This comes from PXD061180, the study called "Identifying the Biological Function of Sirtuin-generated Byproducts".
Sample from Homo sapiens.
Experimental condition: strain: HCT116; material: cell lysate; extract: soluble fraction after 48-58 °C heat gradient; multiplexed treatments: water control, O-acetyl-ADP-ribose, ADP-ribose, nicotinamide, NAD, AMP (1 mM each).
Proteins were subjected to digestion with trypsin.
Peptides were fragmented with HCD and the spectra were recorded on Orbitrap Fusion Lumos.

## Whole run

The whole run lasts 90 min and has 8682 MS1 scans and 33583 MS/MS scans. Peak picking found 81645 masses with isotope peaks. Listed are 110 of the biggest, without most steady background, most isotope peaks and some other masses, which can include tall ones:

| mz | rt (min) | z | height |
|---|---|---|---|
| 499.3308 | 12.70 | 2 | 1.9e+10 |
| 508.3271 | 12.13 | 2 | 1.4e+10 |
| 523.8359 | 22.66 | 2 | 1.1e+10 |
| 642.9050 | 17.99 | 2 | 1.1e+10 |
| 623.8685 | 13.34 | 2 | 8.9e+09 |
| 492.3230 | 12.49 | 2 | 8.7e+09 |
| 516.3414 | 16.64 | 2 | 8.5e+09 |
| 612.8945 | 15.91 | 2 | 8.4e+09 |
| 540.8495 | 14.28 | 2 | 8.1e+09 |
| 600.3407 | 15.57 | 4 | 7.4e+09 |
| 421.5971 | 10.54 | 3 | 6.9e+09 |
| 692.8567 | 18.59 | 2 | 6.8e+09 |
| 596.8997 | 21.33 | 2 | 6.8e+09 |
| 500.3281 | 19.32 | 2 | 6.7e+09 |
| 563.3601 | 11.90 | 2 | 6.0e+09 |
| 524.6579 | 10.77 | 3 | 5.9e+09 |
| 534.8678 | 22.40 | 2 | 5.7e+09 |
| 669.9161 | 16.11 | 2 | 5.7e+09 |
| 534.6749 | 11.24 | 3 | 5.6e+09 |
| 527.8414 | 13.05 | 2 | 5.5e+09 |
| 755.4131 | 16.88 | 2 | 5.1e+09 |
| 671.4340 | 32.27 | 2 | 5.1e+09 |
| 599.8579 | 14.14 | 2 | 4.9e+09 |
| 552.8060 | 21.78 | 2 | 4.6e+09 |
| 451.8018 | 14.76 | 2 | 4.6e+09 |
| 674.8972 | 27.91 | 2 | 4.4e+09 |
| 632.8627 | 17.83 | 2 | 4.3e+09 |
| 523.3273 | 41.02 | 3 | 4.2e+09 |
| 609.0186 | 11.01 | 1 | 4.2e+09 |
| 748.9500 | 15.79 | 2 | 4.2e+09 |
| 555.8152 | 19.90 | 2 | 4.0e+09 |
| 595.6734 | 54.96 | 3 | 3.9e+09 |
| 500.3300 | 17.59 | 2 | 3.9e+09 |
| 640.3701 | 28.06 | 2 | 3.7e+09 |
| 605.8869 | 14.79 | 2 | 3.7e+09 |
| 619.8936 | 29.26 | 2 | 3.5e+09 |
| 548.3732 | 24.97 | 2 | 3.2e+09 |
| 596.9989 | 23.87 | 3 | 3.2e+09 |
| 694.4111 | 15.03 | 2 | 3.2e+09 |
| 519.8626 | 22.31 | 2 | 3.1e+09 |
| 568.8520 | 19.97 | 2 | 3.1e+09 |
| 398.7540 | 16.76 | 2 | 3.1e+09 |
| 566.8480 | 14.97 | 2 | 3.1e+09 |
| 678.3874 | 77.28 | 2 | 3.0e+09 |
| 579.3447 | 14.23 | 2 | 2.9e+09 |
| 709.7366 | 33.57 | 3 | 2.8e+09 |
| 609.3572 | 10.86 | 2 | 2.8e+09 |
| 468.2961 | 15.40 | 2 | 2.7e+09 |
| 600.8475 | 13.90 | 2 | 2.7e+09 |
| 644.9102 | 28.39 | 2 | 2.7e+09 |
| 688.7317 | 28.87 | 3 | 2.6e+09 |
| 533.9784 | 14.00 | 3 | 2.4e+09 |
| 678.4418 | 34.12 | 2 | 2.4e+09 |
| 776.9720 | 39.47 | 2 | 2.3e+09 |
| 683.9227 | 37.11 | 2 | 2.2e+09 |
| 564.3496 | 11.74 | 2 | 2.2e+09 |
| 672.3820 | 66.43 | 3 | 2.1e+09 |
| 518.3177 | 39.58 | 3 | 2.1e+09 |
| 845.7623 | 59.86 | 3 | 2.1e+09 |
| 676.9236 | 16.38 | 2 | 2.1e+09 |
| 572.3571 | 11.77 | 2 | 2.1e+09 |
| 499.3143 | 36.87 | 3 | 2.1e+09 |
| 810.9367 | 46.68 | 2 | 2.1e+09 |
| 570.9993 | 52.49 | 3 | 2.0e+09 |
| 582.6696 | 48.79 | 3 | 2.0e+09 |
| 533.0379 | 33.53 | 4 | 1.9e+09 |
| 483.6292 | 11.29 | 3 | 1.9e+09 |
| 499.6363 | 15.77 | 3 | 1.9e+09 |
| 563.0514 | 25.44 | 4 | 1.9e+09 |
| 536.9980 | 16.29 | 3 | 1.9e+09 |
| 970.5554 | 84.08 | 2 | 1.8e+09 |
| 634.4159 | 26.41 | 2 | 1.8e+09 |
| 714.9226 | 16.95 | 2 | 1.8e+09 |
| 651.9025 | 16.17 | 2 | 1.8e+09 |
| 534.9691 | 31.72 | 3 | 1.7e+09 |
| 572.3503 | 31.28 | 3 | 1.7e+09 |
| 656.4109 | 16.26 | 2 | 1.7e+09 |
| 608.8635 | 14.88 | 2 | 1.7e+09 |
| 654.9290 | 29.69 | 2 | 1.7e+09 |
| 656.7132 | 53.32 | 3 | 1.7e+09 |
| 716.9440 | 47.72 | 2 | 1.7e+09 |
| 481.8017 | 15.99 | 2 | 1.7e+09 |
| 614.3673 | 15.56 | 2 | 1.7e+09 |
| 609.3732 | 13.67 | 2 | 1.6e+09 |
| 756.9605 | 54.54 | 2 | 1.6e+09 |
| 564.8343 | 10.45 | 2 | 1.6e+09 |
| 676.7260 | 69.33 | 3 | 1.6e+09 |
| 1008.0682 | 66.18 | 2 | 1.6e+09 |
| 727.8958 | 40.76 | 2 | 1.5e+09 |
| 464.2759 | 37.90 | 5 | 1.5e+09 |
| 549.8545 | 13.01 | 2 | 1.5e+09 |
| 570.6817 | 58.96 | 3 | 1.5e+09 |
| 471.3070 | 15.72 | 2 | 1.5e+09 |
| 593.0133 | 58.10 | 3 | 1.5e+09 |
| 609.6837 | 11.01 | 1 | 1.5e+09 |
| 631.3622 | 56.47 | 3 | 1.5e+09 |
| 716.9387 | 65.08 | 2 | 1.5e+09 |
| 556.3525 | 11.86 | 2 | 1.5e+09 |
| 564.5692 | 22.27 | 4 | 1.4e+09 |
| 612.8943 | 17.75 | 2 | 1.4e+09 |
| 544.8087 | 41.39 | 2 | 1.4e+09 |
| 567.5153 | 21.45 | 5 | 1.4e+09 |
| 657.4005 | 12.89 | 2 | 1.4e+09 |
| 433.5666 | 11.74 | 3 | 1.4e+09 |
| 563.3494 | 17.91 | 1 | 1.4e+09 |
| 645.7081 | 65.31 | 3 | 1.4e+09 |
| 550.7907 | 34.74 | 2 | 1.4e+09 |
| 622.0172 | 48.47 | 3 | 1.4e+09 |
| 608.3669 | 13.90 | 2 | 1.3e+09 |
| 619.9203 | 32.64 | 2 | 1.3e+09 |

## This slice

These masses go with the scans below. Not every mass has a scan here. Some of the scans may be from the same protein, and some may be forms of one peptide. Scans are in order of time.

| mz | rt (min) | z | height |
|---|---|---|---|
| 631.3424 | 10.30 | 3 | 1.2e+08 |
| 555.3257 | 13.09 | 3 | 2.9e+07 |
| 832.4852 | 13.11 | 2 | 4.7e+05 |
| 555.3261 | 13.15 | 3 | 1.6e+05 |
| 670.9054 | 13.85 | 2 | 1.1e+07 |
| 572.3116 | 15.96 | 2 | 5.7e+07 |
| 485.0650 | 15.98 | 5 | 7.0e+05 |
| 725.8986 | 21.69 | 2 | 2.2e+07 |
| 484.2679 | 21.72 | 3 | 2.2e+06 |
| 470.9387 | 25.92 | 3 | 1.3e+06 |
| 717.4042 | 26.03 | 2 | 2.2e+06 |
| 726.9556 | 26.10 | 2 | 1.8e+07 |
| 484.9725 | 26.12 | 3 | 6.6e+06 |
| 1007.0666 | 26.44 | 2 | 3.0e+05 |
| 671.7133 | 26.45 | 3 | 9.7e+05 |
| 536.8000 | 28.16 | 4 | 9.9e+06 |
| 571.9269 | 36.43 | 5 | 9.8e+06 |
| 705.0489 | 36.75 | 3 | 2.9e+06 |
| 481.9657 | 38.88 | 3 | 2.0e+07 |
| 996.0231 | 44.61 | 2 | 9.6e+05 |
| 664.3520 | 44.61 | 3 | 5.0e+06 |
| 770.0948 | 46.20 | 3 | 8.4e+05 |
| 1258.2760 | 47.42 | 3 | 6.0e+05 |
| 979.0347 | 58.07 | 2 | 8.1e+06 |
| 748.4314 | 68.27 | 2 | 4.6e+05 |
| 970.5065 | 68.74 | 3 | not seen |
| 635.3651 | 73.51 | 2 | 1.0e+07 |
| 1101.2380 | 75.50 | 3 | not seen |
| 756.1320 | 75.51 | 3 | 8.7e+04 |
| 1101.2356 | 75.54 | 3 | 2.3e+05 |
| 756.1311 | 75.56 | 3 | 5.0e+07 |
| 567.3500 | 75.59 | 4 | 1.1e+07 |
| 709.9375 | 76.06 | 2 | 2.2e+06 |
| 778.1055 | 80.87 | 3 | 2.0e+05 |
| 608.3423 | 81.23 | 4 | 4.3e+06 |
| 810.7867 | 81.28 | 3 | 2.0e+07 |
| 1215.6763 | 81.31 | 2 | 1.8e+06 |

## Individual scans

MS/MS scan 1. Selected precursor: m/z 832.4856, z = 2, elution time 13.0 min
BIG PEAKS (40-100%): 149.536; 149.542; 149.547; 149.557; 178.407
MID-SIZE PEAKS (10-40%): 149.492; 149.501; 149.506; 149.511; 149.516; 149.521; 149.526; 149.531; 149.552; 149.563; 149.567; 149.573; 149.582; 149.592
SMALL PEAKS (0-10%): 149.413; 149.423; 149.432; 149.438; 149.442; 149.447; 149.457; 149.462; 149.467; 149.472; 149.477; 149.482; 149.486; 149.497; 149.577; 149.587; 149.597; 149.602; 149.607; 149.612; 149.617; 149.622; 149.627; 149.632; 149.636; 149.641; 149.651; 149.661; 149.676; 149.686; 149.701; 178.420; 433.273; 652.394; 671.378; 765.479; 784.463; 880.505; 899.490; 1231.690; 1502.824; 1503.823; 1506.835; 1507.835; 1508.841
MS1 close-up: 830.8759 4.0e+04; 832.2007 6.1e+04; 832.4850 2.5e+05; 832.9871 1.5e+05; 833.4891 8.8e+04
Candidate: [TMTpro]-QTHIDINSK[TMTpro], good
Marked peaks: 652.394 y3 | 765.479 y4 | 880.505 y5 | 1231.690 y8 | 433.273 b1 | 671.378 b3 | 784.463 b4 | 899.490 b5

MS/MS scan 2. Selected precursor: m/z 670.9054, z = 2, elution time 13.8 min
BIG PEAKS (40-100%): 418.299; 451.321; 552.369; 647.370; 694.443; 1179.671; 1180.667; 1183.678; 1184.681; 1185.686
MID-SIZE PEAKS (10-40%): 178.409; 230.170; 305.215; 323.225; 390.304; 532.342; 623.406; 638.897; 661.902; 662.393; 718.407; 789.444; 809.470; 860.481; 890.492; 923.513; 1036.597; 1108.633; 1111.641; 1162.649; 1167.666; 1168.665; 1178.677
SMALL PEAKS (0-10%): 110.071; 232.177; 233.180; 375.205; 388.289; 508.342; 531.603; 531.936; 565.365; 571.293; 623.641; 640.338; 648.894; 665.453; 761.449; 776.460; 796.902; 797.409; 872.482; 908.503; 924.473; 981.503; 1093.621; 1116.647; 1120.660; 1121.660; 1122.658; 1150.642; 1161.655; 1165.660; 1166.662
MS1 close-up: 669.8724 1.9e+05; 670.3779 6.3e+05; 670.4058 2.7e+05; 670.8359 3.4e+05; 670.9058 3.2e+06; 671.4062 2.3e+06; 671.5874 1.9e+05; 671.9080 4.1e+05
Candidate: [TMTpro]-LNDAATK[TMTpro], firm
Marked peaks: 451.321 y1 | 552.369 y2 | 623.406 y3 | 694.443 y4 | 809.470 y5 | 923.513 y6 | 418.299 b1 | 532.342 b2 | 647.370 b3 | 718.407 b4 | 789.444 b5 | 890.492 b6 | 872.482 b6-H2O | 390.304 a1 | 761.449 a5 | 661.902 p-H2O 2+ | 662.393 p-NH3 2+ | 305.215 whole tag

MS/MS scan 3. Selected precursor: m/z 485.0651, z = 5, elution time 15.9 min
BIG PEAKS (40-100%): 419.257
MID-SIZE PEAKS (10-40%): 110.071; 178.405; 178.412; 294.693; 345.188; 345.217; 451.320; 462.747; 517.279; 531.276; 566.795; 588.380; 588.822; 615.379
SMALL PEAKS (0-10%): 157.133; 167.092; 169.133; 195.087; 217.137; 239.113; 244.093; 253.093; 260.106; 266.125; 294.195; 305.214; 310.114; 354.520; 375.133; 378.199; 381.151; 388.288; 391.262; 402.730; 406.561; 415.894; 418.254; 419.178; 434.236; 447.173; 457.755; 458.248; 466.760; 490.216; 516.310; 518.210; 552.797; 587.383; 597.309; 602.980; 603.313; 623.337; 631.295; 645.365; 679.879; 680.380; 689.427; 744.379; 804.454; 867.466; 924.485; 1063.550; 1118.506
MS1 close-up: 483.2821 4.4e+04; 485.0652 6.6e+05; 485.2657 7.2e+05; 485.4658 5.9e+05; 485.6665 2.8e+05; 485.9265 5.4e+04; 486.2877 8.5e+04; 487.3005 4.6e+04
Candidate: [TMTpro]-NPVHN[Deamidated]GHALLMQDTHK[TMTpro], firm
Marked peaks: 451.320 y1 | 588.380 y2 | 294.693 y2 2+ | 689.427 y3 | 345.217 y3 2+ | 804.454 y4 | 402.730 y4 2+ | 466.760 y5 2+ | 1063.550 y6 | 588.822 y7 2+ | 645.365 y8 2+ | 602.980 y13 3+ | 419.257 b1 | 516.310 b2 | 615.379 b3 | 867.466 b5 | 434.236 b5 2+ | 924.485 b6 | 462.747 b6 2+ | 531.276 b7 2+ | 354.520 b7 3+ | 566.795 b8 2+ | 378.199 b8 3+ | 623.337 b9 2+ | 415.894 b9 3+ | 679.879 b10 2+ | 457.755 y5-H2O 2+ | 458.248 y5-NH3 2+ | 391.262 a1 | 587.383 a3 | 167.092 internal GH-CO | 195.087 internal GH | 239.113 internal TH | 244.093 internal QD | 253.093 internal HN[Deamidated] | 260.106 internal MQ | 266.125 internal GHA | 310.114 internal HN[Deamidated]G | 375.133 internal MQD | 381.151 internal N[Deamidated]GHA | 447.173 internal HN[Deamidated]GH | 110.071 Imm-H | 305.214 whole tag | 603.313 y13 3+ M+1 | 680.380 b10 2+ M+1

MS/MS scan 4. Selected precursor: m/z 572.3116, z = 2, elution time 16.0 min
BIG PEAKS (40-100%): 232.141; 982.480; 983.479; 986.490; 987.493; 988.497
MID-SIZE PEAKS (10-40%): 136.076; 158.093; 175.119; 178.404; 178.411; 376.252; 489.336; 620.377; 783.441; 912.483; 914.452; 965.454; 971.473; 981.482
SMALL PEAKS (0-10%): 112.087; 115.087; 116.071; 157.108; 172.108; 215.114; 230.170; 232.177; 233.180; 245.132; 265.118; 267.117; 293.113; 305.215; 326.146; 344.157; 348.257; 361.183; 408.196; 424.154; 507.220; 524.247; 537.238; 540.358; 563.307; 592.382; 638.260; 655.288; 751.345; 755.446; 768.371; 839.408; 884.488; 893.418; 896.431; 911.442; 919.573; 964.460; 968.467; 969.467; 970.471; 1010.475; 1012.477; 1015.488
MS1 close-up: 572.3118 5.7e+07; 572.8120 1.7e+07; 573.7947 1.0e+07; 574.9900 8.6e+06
Candidate: [TMTpro]-ALMYEGR, firm
Marked peaks: 175.119 y1 | 232.141 y2 | 361.183 y3 | 524.247 y4 | 655.288 y5 | 768.371 y6 | 376.252 b1 | 489.336 b2 | 620.377 b3 | 783.441 b4 | 912.483 b5 | 157.108 y1-H2O | 158.093 y1-NH3 | 215.114 y2-NH3 | 344.157 y3-NH3 | 507.220 y4-NH3 | 638.260 y5-NH3 | 751.345 y6-NH3 | 348.257 a1 | 592.382 a3 | 755.446 a4 | 884.488 a5 | 563.307 p-H2O 2+ | 408.196 internal LMY | 424.154 internal MYE | 537.238 internal LMYE | 112.087 Imm-R-NH3 | 136.076 Imm-Y | 305.215 whole tag

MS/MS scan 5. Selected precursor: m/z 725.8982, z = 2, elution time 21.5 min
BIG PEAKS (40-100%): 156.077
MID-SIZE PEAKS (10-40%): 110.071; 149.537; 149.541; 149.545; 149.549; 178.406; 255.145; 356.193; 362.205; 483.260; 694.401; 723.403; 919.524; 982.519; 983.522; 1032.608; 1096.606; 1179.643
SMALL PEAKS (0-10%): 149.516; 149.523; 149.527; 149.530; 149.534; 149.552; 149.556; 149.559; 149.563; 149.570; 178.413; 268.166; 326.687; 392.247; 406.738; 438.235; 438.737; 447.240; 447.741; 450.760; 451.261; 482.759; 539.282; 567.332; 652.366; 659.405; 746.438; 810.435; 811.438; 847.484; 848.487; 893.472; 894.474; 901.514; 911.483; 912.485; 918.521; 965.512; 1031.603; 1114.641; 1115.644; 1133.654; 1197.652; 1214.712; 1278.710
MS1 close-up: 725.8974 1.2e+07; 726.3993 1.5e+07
Candidate: [TMTpro]-SM[Oxidation]IASTAITVH, firm
Marked peaks: 156.077 y1 | 255.145 y2 | 356.193 y3 | 392.247 b1 | 539.282 b2 | 652.366 b3 | 723.403 b4 | 810.435 b5 | 911.483 b6 | 982.519 b7 | 451.261 y4-H2O | 659.405 b4-CH4SO | 746.438 b5-CH4SO | 847.484 b6-CH4SO | 893.472 b6-H2O | 918.521 b7-CH4SO | 1031.603 b8-CH4SO | 110.071 Imm-H

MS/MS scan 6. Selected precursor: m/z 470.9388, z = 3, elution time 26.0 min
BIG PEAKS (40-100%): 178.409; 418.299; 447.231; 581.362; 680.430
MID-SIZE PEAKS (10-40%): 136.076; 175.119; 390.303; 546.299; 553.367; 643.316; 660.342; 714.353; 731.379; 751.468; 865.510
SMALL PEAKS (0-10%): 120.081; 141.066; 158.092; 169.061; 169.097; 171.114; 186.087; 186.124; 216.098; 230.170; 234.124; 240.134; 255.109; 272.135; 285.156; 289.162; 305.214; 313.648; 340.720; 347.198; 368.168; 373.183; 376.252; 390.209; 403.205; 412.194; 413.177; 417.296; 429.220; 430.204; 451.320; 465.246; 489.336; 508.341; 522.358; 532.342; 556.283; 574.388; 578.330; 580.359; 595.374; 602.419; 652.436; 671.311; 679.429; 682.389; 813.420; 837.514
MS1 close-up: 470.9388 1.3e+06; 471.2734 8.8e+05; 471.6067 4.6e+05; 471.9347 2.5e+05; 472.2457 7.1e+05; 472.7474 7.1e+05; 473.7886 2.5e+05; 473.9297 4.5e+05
Candidate: [TMTpro]-LYVANVGTNR, firm
Marked peaks: 175.119 y1 | 289.162 y2 | 390.209 y3 | 447.231 y4 | 546.299 y5 | 660.342 y6 | 731.379 y7 | 418.299 b1 | 581.362 b2 | 680.430 b3 | 751.468 b4 | 865.510 b5 | 158.092 y1-NH3 | 272.135 y2-NH3 | 373.183 y3-NH3 | 429.220 y4-H2O | 430.204 y4-NH3 | 643.316 y6-NH3 | 714.353 y7-NH3 | 813.420 y8-NH3 | 390.303 a1 | 553.367 a2 | 652.436 a3 | 837.514 a5 | 171.114 internal VA | 186.087 internal AN | 216.098 internal TN | 285.156 internal VAN | 136.076 Imm-Y | 305.214 whole tag

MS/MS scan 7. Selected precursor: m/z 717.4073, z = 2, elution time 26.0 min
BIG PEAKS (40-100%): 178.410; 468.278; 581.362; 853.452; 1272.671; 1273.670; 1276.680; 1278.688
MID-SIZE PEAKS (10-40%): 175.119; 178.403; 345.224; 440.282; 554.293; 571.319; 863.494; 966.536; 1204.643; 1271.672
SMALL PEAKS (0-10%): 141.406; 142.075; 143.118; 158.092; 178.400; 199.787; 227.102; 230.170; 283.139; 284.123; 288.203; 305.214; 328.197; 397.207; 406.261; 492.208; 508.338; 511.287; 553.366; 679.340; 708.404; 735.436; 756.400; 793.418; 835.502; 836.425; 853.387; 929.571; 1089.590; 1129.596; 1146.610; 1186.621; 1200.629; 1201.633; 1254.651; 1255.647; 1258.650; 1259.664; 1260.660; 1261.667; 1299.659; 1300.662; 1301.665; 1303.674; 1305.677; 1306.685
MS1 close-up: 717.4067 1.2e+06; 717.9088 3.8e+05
Candidate: [TMTpro]-YLPGQPEGIR, firm
Marked peaks: 175.119 y1 | 288.203 y2 | 345.224 y3 | 571.319 y5 | 756.400 y7 | 853.452 y8 | 966.536 y9 | 468.278 b1 | 581.362 b2 | 735.436 b4 | 863.494 b5 | 1089.590 b7 | 1146.610 b8 | 158.092 y1-NH3 | 328.197 y3-NH3 | 554.293 y5-NH3 | 836.425 y8-NH3 | 440.282 a1 | 553.366 a2 | 835.502 a5 | 708.404 p-H2O 2+ | 283.139 internal PGQ | 284.123 internal PEG | 397.207 internal PEGI | 305.214 whole tag

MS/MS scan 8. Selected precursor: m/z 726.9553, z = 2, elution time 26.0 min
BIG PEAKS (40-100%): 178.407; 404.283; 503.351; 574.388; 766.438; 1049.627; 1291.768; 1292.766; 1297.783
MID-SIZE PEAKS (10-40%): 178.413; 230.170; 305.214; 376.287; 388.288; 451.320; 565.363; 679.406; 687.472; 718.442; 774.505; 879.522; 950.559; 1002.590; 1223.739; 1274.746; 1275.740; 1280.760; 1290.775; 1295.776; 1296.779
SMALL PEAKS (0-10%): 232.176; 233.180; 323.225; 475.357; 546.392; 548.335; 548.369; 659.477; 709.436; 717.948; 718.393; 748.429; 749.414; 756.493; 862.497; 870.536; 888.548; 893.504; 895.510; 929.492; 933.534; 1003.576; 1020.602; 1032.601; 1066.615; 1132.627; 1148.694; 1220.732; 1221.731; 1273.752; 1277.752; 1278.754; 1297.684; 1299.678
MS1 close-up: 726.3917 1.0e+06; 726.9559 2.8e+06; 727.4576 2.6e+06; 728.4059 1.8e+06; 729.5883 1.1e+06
Candidate: [TMTpro]-VVALSNNK[TMTpro], firm
Marked peaks: 451.320 y1 | 565.363 y2 | 679.406 y3 | 766.438 y4 | 879.522 y5 | 950.559 y6 | 1049.627 y7 | 404.283 b1 | 503.351 b2 | 574.388 b3 | 687.472 b4 | 774.505 b5 | 888.548 b6 | 1002.590 b7 | 548.335 y2-NH3 | 748.429 y4-H2O | 749.414 y4-NH3 | 862.497 y5-NH3 | 933.534 y6-NH3 | 1032.601 y7-NH3 | 756.493 b5-H2O | 870.536 b6-H2O | 376.287 a1 | 475.357 a2 | 546.392 a3 | 659.477 a4 | 717.948 p-H2O 2+ | 718.442 p-NH3 2+ | 305.214 whole tag

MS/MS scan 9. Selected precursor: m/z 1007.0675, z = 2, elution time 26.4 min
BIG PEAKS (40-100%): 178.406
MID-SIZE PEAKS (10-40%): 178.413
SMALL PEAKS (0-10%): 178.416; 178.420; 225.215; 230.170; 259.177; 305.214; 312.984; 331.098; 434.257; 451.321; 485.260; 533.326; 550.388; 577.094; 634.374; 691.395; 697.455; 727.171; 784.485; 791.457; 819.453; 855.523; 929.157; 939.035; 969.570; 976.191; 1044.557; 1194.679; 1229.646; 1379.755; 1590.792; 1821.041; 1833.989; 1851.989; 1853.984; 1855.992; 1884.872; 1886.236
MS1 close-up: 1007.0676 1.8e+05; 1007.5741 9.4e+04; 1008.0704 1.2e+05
Candidate: [TMTpro]-Q[Deamidated]VTGQPQNASFVK[TMTpro], firm
Marked peaks: 451.321 y1 | 550.388 y2 | 697.455 y3 | 784.485 y4 | 855.523 y5 | 969.570 y6 | 1194.679 y8 | 1379.755 y10 | 434.257 b1 | 533.326 b2 | 634.374 b3 | 691.395 b4 | 819.453 b5 | 1044.557 b7 | 1229.646 b9 | 791.457 a5 | 305.214 whole tag

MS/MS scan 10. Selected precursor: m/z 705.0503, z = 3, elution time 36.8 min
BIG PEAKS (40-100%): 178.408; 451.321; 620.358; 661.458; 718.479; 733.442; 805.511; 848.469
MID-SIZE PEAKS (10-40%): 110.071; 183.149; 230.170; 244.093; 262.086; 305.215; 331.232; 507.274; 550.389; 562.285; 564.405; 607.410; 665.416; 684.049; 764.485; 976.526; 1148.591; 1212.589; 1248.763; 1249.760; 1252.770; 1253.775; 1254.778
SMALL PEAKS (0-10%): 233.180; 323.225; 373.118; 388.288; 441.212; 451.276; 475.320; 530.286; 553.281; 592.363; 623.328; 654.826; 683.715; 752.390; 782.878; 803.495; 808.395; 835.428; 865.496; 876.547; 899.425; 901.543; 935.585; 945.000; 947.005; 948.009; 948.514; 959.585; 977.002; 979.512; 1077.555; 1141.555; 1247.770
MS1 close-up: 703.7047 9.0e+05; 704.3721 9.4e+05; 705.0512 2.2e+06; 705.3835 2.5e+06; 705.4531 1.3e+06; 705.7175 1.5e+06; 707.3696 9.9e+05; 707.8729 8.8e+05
Candidate: [TMTpro]-SDLIDQM[Oxidation]NASGPIK[TMTpro], firm
Marked peaks: 451.321 y1 | 564.405 y2 | 661.458 y3 | 331.232 y3 2+ | 718.479 y4 | 805.511 y5 | 876.547 y6 | 507.274 b2 | 620.358 b3 | 733.442 b4 | 848.469 b5 | 976.526 b6 | 592.363 a3 | 244.093 internal DQ | 262.086 internal M[Oxidation]N | 305.215 whole tag

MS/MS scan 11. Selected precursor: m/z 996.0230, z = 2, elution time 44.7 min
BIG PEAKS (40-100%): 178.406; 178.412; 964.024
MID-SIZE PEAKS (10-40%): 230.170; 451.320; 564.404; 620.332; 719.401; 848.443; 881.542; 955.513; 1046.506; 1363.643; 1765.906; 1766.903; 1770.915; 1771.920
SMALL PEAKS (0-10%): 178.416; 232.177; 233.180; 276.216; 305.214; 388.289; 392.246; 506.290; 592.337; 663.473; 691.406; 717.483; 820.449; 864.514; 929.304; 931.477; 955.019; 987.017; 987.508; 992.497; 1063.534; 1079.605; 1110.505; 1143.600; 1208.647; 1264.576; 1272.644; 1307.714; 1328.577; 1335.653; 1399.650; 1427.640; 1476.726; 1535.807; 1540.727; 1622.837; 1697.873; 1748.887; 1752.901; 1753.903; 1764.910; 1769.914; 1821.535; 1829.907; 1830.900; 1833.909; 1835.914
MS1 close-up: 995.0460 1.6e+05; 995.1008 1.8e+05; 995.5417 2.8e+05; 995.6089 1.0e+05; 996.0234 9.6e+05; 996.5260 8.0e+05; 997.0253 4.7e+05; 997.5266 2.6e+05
Candidate: [TMTpro]-SNNVEM[Oxidation]DW[Dioxidation]VLK[TMTpro], good
Marked peaks: 451.320 y1 | 564.404 y2 | 663.473 y3 | 881.542 y4 | 1143.600 y6 | 1272.644 y7 | 392.246 b1 | 506.290 b2 | 620.332 b3 | 719.401 b4 | 848.443 b5 | 1110.505 b7 | 1328.577 b8 | 1427.640 b9 | 1540.727 b10 | 864.514 y4-NH3 | 1079.605 y6-CH4SO | 1208.647 y7-CH4SO | 1307.714 y8-CH4SO | 1535.807 y10-CH4SO | 931.477 b6-CH4SO | 1046.506 b7-CH4SO | 1264.576 b8-CH4SO | 1363.643 b9-CH4SO | 1476.726 b10-CH4SO | 592.337 a3 | 691.406 a4 | 820.449 a5 | 1399.650 a9 | 964.024 p-CH4SO 2+ | 987.017 p-H2O 2+ | 987.508 p-NH3 2+ | 305.214 whole tag

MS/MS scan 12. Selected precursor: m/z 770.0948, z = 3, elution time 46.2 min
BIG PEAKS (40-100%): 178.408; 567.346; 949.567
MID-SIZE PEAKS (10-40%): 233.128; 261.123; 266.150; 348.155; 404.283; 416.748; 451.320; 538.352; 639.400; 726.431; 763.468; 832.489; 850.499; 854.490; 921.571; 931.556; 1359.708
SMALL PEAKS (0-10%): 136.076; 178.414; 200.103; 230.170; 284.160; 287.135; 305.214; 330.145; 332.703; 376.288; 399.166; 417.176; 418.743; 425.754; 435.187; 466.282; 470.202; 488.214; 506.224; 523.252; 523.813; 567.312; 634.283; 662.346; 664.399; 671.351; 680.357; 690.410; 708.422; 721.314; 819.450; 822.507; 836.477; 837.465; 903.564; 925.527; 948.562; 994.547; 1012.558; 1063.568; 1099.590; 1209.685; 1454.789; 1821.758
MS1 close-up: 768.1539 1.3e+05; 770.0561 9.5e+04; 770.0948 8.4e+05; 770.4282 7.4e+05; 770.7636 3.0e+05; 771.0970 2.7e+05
Candidate: [TMTpro]-VYPVSVPYSSAQSTSK[TMTpro], firm
Marked peaks: 451.320 y1 | 538.352 y2 | 639.400 y3 | 726.431 y4 | 854.490 y5 | 925.527 y6 | 1012.558 y7 | 1099.590 y8 | 1359.708 y10 | 680.357 y10 2+ | 404.283 b1 | 567.346 b2 | 664.399 b3 | 763.468 b4 | 850.499 b5 | 949.567 b6 | 1209.685 b8 | 1454.789 b11 | 708.422 y4-H2O | 836.477 y5-H2O | 837.465 y5-NH3 | 418.743 y5-H2O 2+ | 994.547 y7-H2O | 671.351 y10-H2O 2+ | 832.489 b5-H2O | 931.556 b6-H2O | 376.288 a1 | 822.507 a5 | 921.571 a6 | 200.103 internal AQ | 233.128 internal YP-CO | 261.123 internal YP | 266.150 internal PVS-H2O | 284.160 internal PVS | 287.135 internal SAQ | 330.145 internal PYS-H2O | 348.155 internal PYS | 435.187 internal PYSS | 506.224 internal PYSSA | 634.283 internal PYSSAQ | 136.076 Imm-Y | 305.214 whole tag

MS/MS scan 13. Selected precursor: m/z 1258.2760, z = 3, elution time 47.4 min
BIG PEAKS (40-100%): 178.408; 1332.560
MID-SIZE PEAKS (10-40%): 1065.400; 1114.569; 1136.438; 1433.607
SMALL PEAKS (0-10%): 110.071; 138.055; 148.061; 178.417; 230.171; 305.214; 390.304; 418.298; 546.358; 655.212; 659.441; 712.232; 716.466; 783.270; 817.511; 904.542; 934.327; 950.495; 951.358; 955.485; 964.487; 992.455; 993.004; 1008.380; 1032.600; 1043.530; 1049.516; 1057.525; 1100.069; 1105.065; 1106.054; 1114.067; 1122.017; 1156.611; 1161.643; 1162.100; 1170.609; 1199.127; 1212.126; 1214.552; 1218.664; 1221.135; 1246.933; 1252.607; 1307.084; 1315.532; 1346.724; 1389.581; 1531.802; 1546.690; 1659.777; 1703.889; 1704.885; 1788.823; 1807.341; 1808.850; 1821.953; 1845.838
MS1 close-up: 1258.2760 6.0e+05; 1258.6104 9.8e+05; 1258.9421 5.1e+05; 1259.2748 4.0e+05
Candidate: [TMTpro]-LQLGTSQEGQGQTASHGELLTPVAGGPAAGC[Carbamidomethyl]C[Carbamidomethyl]C[Carbamidomethyl]R, firm
Marked peaks: 655.212 y4 | 712.232 y5 | 783.270 y6 | 951.358 y8 | 1008.380 y9 | 1065.400 y10 | 1136.438 y11 | 1332.560 y13 | 1433.607 y14 | 1546.690 y15 | 1659.777 y16 | 1788.823 y17 | 1845.838 y18 | 418.298 b1 | 546.358 b2 | 659.441 b3 | 716.466 b4 | 817.511 b5 | 904.542 b6 | 1032.600 b7 | 1161.643 b8 | 1218.664 b9 | 1346.724 b10 | 1531.802 b12 | 1703.889 b14 | 964.487 b16 2+ | 993.004 b17 2+ | 1057.525 b18 2+ | 1114.067 b19 2+ | 1170.609 b20 2+ | 1221.135 b21 2+ | 934.327 y8-NH3 | 1315.532 y13-NH3 | 955.485 b16-H2O 2+ | 1105.065 b19-H2O 2+ | 1162.100 b20-NH3 2+ | 1212.126 b21-H2O 2+ | 390.304 a1 | 1252.607 p-NH3 3+ | 110.071 Imm-H | 305.214 whole tag | 1114.569 b19 2+ M+1 | 1704.885 b14 M+1

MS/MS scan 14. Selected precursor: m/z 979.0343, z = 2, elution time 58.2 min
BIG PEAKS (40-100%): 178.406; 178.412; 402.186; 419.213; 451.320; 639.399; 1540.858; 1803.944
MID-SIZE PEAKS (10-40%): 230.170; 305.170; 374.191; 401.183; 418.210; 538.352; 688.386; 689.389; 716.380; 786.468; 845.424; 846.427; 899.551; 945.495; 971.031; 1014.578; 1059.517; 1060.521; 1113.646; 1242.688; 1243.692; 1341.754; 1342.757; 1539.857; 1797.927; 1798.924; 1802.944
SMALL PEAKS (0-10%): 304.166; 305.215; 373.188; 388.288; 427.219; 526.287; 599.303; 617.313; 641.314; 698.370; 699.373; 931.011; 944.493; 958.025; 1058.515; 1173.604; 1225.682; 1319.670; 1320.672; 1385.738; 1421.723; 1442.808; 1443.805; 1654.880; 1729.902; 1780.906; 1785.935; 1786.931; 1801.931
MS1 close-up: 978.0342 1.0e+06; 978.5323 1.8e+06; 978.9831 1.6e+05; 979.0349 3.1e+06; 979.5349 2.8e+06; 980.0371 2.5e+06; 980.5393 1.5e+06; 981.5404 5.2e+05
Candidate: no peptide assigned

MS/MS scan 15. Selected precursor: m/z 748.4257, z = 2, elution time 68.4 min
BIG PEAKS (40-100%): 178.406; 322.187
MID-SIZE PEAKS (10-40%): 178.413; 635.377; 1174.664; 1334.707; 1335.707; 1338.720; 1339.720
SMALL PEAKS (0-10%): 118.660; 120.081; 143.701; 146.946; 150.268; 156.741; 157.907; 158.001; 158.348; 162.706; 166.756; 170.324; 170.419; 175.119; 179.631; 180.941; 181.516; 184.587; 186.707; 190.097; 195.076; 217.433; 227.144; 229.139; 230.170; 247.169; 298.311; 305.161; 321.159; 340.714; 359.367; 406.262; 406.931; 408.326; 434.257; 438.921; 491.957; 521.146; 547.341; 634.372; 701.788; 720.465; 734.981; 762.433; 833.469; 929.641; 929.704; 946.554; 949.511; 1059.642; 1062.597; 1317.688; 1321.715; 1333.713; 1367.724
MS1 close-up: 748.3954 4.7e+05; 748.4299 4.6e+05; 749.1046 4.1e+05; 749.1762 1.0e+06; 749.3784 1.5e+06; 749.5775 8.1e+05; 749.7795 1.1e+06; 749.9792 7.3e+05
Candidate: [TMTpro]-EISQAILDFR, firm
Marked peaks: 175.119 y1 | 322.187 y2 | 949.511 y8 | 1062.597 y9 | 434.257 b1 | 547.341 b2 | 634.372 b3 | 762.433 b4 | 833.469 b5 | 946.554 b6 | 1059.642 b7 | 1174.664 b8 | 305.161 y2-NH3 | 406.262 a1 | 120.081 Imm-F

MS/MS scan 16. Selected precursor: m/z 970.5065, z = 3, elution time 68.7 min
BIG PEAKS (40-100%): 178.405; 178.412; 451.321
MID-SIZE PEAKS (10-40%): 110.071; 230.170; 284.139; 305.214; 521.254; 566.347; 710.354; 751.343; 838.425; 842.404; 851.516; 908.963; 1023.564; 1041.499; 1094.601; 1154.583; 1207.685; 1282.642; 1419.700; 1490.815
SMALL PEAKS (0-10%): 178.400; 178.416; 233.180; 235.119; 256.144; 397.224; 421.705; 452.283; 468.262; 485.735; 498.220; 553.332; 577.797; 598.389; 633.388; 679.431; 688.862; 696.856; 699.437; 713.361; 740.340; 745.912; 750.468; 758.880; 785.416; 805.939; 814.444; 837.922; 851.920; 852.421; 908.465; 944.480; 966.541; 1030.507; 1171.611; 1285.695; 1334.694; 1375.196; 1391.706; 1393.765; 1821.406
Candidate: [TMTpro]-FTC[Carbamidomethyl]EQALQHPWIAGDTALDK[TMTpro], firm
Marked peaks: 451.321 y1 | 566.347 y2 | 679.431 y3 | 750.468 y4 | 851.516 y5 | 966.541 y6 | 1023.564 y7 | 1094.601 y8 | 1207.685 y9 | 1393.765 y10 | 1490.815 y11 | 745.912 y11 2+ | 814.444 y12 2+ | 452.283 b1 | 553.332 b2 | 713.361 b3 | 842.404 b4 | 1041.499 b6 | 1154.583 b7 | 1282.642 b8 | 1419.700 b9 | 710.354 b9 2+ | 758.880 b10 2+ | 851.920 b11 2+ | 908.465 b12 2+ | 1391.706 a9 | 235.119 internal HP | 256.144 internal PW-CO | 284.139 internal PW | 397.224 internal PWI | 468.262 internal PWIA | 110.071 Imm-H | 305.214 whole tag | 852.421 b11 2+ M+1 | 908.963 b12 2+ M+1

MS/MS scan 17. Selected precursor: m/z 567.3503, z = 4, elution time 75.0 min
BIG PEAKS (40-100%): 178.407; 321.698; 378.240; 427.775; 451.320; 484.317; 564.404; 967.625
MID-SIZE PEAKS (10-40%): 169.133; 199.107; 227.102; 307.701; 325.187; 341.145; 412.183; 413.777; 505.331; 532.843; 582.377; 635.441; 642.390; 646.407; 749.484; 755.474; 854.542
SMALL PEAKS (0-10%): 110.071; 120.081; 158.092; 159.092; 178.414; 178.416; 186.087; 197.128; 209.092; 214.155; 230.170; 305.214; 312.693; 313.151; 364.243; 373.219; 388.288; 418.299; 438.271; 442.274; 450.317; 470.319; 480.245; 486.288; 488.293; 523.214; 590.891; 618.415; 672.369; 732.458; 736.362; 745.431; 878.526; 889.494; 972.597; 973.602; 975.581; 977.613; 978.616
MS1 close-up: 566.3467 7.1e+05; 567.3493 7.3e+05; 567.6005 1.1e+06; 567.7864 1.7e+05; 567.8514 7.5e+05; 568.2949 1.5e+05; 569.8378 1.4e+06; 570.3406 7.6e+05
Candidate: [TMTpro]-ISHLVLPVQPENALK[TMTpro], firm
Marked peaks: 451.320 y1 | 564.404 y2 | 635.441 y3 | 749.484 y4 | 878.526 y5 | 975.581 y6 | 488.293 y6 2+ | 418.299 b1 | 505.331 b2 | 642.390 b3 | 321.698 b3 2+ | 755.474 b4 | 378.240 b4 2+ | 854.542 b5 | 427.775 b5 2+ | 967.625 b6 | 484.317 b6 2+ | 532.843 b7 2+ | 582.377 b8 2+ | 646.407 b9 2+ | 618.415 y3-NH3 | 732.458 y4-NH3 | 312.693 b3-H2O 2+ | 158.092 internal NA-CO | 169.133 internal PV-CO | 186.087 internal NA | 197.128 internal PV | 199.107 internal PE-CO | 209.092 internal PE-H2O | 227.102 internal PE | 325.187 internal PVQ | 341.145 internal PEN | 412.183 internal PENA | 438.271 internal LPVQ | 110.071 Imm-H | 305.214 whole tag

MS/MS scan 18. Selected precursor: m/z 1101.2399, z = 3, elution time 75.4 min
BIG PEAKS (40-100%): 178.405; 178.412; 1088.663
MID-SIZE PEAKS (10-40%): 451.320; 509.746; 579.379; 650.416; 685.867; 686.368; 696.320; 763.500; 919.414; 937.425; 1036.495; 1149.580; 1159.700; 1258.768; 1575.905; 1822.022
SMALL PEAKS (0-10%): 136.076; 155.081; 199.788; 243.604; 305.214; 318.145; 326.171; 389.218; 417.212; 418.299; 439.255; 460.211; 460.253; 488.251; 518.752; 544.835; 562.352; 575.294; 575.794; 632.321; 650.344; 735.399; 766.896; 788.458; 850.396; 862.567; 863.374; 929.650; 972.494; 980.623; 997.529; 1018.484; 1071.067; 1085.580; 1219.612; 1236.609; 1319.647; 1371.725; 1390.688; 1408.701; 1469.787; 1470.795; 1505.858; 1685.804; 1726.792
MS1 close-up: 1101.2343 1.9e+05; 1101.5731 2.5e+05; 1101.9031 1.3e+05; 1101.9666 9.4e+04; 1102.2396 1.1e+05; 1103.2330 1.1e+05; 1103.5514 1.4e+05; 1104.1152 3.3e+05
Candidate: [TMTpro]-M[Oxidation]EDPGSVLSTAC[Carbamidomethyl]GTPGYVAPEVLAQK[TMTpro], firm
Marked peaks: 451.320 y1 | 579.379 y2 | 650.416 y3 | 763.500 y4 | 862.567 y5 | 1088.663 y7 | 544.835 y7 2+ | 1159.700 y8 | 1258.768 y9 | 1575.905 y12 | 788.458 y12 2+ | 696.320 b3 | 850.396 b5 | 937.425 b6 | 1036.495 b7 | 1149.580 b8 | 1236.609 b9 | 1408.701 b11 | 1726.792 b14 | 562.352 y2-NH3 | 632.321 b3-CH4SO | 919.414 b6-H2O | 972.494 b7-CH4SO | 1018.484 b7-H2O | 1085.580 b8-CH4SO | 1319.647 b10-H2O | 1390.688 b11-H2O | 155.081 internal PG | 318.145 internal PGY | 326.171 internal PEV | 417.212 internal PGYV | 439.255 internal PEVL | 488.251 internal PGYVA | 136.076 Imm-Y | 305.214 whole tag

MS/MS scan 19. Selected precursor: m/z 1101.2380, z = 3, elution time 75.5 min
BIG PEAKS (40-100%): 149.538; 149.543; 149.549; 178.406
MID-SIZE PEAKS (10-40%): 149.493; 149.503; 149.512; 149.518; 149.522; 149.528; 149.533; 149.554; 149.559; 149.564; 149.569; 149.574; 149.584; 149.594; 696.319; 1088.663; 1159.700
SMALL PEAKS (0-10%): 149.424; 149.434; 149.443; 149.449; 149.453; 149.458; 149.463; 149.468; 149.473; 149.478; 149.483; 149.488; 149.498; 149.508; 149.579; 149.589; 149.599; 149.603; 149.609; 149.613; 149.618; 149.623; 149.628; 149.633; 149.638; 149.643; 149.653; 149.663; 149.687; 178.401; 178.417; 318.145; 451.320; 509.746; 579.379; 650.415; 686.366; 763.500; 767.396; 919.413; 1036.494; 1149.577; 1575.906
Same precursor as scan 18 and at about the same time. Shared peaks include scan 18's b8, y1, y2, y3, y4, y7, y8 and y12.
Candidate: [TMTpro]-M[Oxidation]EDPGSVLSTAC[Carbamidomethyl]GTPGYVAPEVLAQK[TMTpro], good
Marked peaks: 451.320 y1 | 579.379 y2 | 650.415 y3 | 763.500 y4 | 1088.663 y7 | 1159.700 y8 | 1575.906 y12 | 696.319 b3 | 1036.494 b7 | 1149.577 b8 | 919.413 b6-H2O

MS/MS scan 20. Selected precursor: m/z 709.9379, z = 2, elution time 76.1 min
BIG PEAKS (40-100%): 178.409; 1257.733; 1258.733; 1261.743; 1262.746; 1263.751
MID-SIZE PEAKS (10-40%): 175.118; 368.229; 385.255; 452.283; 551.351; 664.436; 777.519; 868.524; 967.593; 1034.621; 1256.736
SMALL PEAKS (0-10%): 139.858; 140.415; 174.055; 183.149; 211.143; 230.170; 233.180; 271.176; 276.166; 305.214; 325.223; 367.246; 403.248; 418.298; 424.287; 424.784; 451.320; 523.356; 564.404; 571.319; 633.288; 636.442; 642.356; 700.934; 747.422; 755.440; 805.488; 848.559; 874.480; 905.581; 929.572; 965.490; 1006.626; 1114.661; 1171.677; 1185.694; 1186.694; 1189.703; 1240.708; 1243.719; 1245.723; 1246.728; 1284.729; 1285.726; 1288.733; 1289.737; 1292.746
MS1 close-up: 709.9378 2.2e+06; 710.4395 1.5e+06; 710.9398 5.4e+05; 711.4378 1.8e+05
Candidate: [TMTpro]-FVLIAGEPLR, firm
Marked peaks: 175.118 y1 | 385.255 y3 | 571.319 y5 | 642.356 y6 | 755.440 y7 | 868.524 y8 | 967.593 y9 | 452.283 b1 | 551.351 b2 | 664.436 b3 | 777.519 b4 | 848.559 b5 | 905.581 b6 | 1034.621 b7 | 271.176 y2-NH3 | 367.246 y3-H2O | 368.229 y3-NH3 | 424.287 a1 | 523.356 a2 | 636.442 a3 | 1006.626 a7 | 700.934 p-H2O 2+ | 305.214 whole tag

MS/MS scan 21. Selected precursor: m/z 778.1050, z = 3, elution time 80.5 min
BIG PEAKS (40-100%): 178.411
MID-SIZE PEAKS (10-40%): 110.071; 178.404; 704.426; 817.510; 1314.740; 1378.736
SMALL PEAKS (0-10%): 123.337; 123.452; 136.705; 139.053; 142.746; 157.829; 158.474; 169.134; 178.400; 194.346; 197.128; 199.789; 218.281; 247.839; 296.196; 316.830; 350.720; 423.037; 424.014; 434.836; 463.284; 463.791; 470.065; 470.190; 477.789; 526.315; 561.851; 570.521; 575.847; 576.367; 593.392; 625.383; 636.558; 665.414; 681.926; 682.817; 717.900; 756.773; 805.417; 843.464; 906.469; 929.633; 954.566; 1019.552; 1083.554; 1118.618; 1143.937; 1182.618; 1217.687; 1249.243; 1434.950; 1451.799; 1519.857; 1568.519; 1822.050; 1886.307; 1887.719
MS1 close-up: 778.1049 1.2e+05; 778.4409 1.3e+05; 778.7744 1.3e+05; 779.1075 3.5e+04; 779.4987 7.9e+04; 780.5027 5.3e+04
Candidate: [TMTpro]-GTLQIHPVVITSFEIAM[Oxidation]R, firm
Marked peaks: 1083.554 y9 | 1182.618 y10 | 1378.736 y12 | 463.284 b2 | 576.367 b3 | 704.426 b4 | 817.510 b5 | 954.566 b6 | 477.789 b6 2+ | 526.315 b7 2+ | 575.847 b8 2+ | 625.383 b9 2+ | 681.926 b10 2+ | 805.417 y7-CH4SO | 906.469 y8-CH4SO | 1019.552 y9-CH4SO | 1118.618 y10-CH4SO | 1217.687 y11-CH4SO | 1314.740 y12-CH4SO | 1451.799 y13-CH4SO | 756.773 p-CH4SO 3+ | 296.196 internal PVV | 110.071 Imm-H

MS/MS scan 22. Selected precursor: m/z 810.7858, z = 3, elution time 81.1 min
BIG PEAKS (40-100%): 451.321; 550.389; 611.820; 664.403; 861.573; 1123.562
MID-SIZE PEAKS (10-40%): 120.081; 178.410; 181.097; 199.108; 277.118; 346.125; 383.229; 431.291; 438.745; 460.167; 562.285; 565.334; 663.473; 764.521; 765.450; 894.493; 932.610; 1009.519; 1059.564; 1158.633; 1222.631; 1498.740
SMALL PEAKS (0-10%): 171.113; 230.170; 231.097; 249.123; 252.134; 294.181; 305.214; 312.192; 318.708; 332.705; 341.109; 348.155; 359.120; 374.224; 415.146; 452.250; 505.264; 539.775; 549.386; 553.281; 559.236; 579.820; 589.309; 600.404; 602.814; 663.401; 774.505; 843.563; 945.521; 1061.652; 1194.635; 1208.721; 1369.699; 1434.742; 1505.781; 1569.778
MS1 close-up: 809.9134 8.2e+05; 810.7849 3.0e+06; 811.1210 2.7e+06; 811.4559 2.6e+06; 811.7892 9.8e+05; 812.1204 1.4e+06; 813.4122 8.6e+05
Candidate: [TMTpro]-M[Oxidation]LVTEDNVFEAPTIVK[TMTpro], firm
Marked peaks: 451.321 y1 | 550.389 y2 | 663.473 y3 | 764.521 y4 | 861.573 y5 | 431.291 y5 2+ | 932.610 y6 | 1061.652 y7 | 1208.721 y8 | 452.250 b1 | 565.334 b2 | 664.403 b3 | 765.450 b4 | 894.493 b5 | 1009.519 b6 | 1123.562 b7 | 1222.631 b8 | 1369.699 b9 | 1498.740 b10 | 1569.778 b11 | 843.563 y5-H2O | 600.404 b3-CH4SO | 945.521 b6-CH4SO | 1059.564 b7-CH4SO | 1158.633 b8-CH4SO | 1434.742 b10-CH4SO | 1505.781 b11-CH4SO | 1194.635 a8 | 171.113 internal PT-CO | 181.097 internal PT-H2O | 199.108 internal PT | 231.097 internal TE | 249.123 internal FE-CO | 277.118 internal FE | 294.181 internal PTI-H2O | 312.192 internal PTI | 341.109 internal EDN-H2O | 346.125 internal TED | 348.155 internal FEA | 359.120 internal EDN | 383.229 internal APTI | 460.167 internal TEDN | 120.081 Imm-F | 305.214 whole tag

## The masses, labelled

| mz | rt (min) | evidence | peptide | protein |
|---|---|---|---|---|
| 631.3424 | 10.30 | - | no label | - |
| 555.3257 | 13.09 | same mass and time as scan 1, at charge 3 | [TMTpro]-QTHIDINSK[TMTpro] | ERBIN |
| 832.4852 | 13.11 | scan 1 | [TMTpro]-QTHIDINSK[TMTpro] | ERBIN |
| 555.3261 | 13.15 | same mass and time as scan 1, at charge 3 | [TMTpro]-QTHIDINSK[TMTpro] | ERBIN |
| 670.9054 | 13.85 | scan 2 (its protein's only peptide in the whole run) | [TMTpro]-LNDAATK[TMTpro] | CEP97 (rests on one peptide) |
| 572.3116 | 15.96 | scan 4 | [TMTpro]-ALMYEGR | PAPSS1 |
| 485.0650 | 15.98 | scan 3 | [TMTpro]-NPVHN[Deamidated]GHALLMQDTHK[TMTpro] | PAPSS1 |
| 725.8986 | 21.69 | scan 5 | [TMTpro]-SM[Oxidation]IASTAITVH | ALCAM |
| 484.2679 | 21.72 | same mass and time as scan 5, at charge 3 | [TMTpro]-SM[Oxidation]IASTAITVH | ALCAM |
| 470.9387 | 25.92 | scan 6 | [TMTpro]-LYVANVGTNR | TAB1 |
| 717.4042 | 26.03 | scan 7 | [TMTpro]-YLPGQPEGIR | ALCAM |
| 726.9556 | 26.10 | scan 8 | [TMTpro]-VVALSNNK[TMTpro] | ERBIN |
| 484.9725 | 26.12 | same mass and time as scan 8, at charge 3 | [TMTpro]-VVALSNNK[TMTpro] | ERBIN |
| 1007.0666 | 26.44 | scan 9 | [TMTpro]-Q[Deamidated]VTGQPQNASFVK[TMTpro] | TOR1AIP1 |
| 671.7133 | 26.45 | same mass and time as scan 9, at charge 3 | [TMTpro]-Q[Deamidated]VTGQPQNASFVK[TMTpro] | TOR1AIP1 |
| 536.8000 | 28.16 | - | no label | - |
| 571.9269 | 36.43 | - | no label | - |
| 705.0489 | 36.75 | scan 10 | [TMTpro]-SDLIDQM[Oxidation]NASGPIK[TMTpro] | HELLS |
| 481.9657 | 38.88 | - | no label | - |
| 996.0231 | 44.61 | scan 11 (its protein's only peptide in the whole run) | [TMTpro]-SNNVEM[Oxidation]DW[Dioxidation]VLK[TMTpro] | HNRNPH1 (rests on one peptide) |
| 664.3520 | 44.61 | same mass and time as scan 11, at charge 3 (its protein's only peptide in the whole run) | [TMTpro]-SNNVEM[Oxidation]DW[Dioxidation]VLK[TMTpro] | HNRNPH1 (rests on one peptide) |
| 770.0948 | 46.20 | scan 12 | [TMTpro]-VYPVSVPYSSAQSTSK[TMTpro] | TAB1 |
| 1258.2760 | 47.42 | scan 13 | [TMTpro]-LQLGTSQEGQGQTASHGELLTPVAGGPAAGC[Carbamidomethyl]C[Carbamidomethyl]C[Carbamidomethyl]R | CAMK1 |
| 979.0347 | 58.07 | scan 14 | no label | - |
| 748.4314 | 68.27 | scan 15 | [TMTpro]-EISQAILDFR | PIR |
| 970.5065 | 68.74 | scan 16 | [TMTpro]-FTC[Carbamidomethyl]EQALQHPWIAGDTALDK[TMTpro] | CAMK1 |
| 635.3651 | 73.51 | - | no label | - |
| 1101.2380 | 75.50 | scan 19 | [TMTpro]-M[Oxidation]EDPGSVLSTAC[Carbamidomethyl]GTPGYVAPEVLAQK[TMTpro] | CAMK1 |
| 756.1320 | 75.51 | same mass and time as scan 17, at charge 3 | [TMTpro]-ISHLVLPVQPENALK[TMTpro] | TOR1AIP1 |
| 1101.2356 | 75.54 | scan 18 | [TMTpro]-M[Oxidation]EDPGSVLSTAC[Carbamidomethyl]GTPGYVAPEVLAQK[TMTpro] | CAMK1 |
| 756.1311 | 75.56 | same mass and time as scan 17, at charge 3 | [TMTpro]-ISHLVLPVQPENALK[TMTpro] | TOR1AIP1 |
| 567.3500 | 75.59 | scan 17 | [TMTpro]-ISHLVLPVQPENALK[TMTpro] | TOR1AIP1 |
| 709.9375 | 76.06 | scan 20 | [TMTpro]-FVLIAGEPLR | PIR |
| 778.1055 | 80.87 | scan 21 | [TMTpro]-GTLQIHPVVITSFEIAM[Oxidation]R | HELLS |
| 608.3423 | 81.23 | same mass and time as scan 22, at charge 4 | [TMTpro]-M[Oxidation]LVTEDNVFEAPTIVK[TMTpro] | ALCAM |
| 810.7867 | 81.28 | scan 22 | [TMTpro]-M[Oxidation]LVTEDNVFEAPTIVK[TMTpro] | ALCAM |
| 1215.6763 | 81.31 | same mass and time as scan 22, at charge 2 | [TMTpro]-M[Oxidation]LVTEDNVFEAPTIVK[TMTpro] | ALCAM |

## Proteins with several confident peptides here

- Scans 1 and 8: 2 peptides of Erbin (ERBIN, Q96RT1). These scans cover residues 626-633 and 686-694 of its 1412 residues.
- Scans 3 and 4: 2 peptides of Bifunctional 3'-phosphoadenosine 5'-phosphosulfate synthase 1 (PAPSS1, O43252). These scans cover residues 327-333 and 422-437 of its 624 residues.
- Scans 5, 7 and 22: 3 peptides of CD166 antigen (ALCAM, Q13740). These scans cover residues 114-129, 284-293 and 320-330 of its 583 residues.
- Scans 6 and 12: 2 peptides of TGF-beta-activated kinase 1 and MAP3K7-binding protein 1 (TAB1, Q15750). These scans cover residues 178-187 and 387-402 of its 504 residues.
- Scans 9 and 17: 2 peptides of Torsin-1A-interacting protein 1 (TOR1AIP1, Q5JTV8). These scans cover residues 322-334 and 564-578 of its 583 residues.
- Scans 10 and 21: 2 peptides of Lymphoid-specific helicase (HELLS, Q9NRZ9). These scans cover residues 321-338 and 804-817 of its 838 residues.
- Scans 13, 16, 18 and 19: 3 peptides of Calcium/calmodulin-dependent protein kinase type 1 (CAMK1, Q14012). These scans cover residues 168-193, 265-284 and 319-352 of its 370 residues.
- Scans 15 and 20: 2 peptides of Pirin (PIR, O00625). These scans cover residues 238-247 and 263-272 of its 290 residues.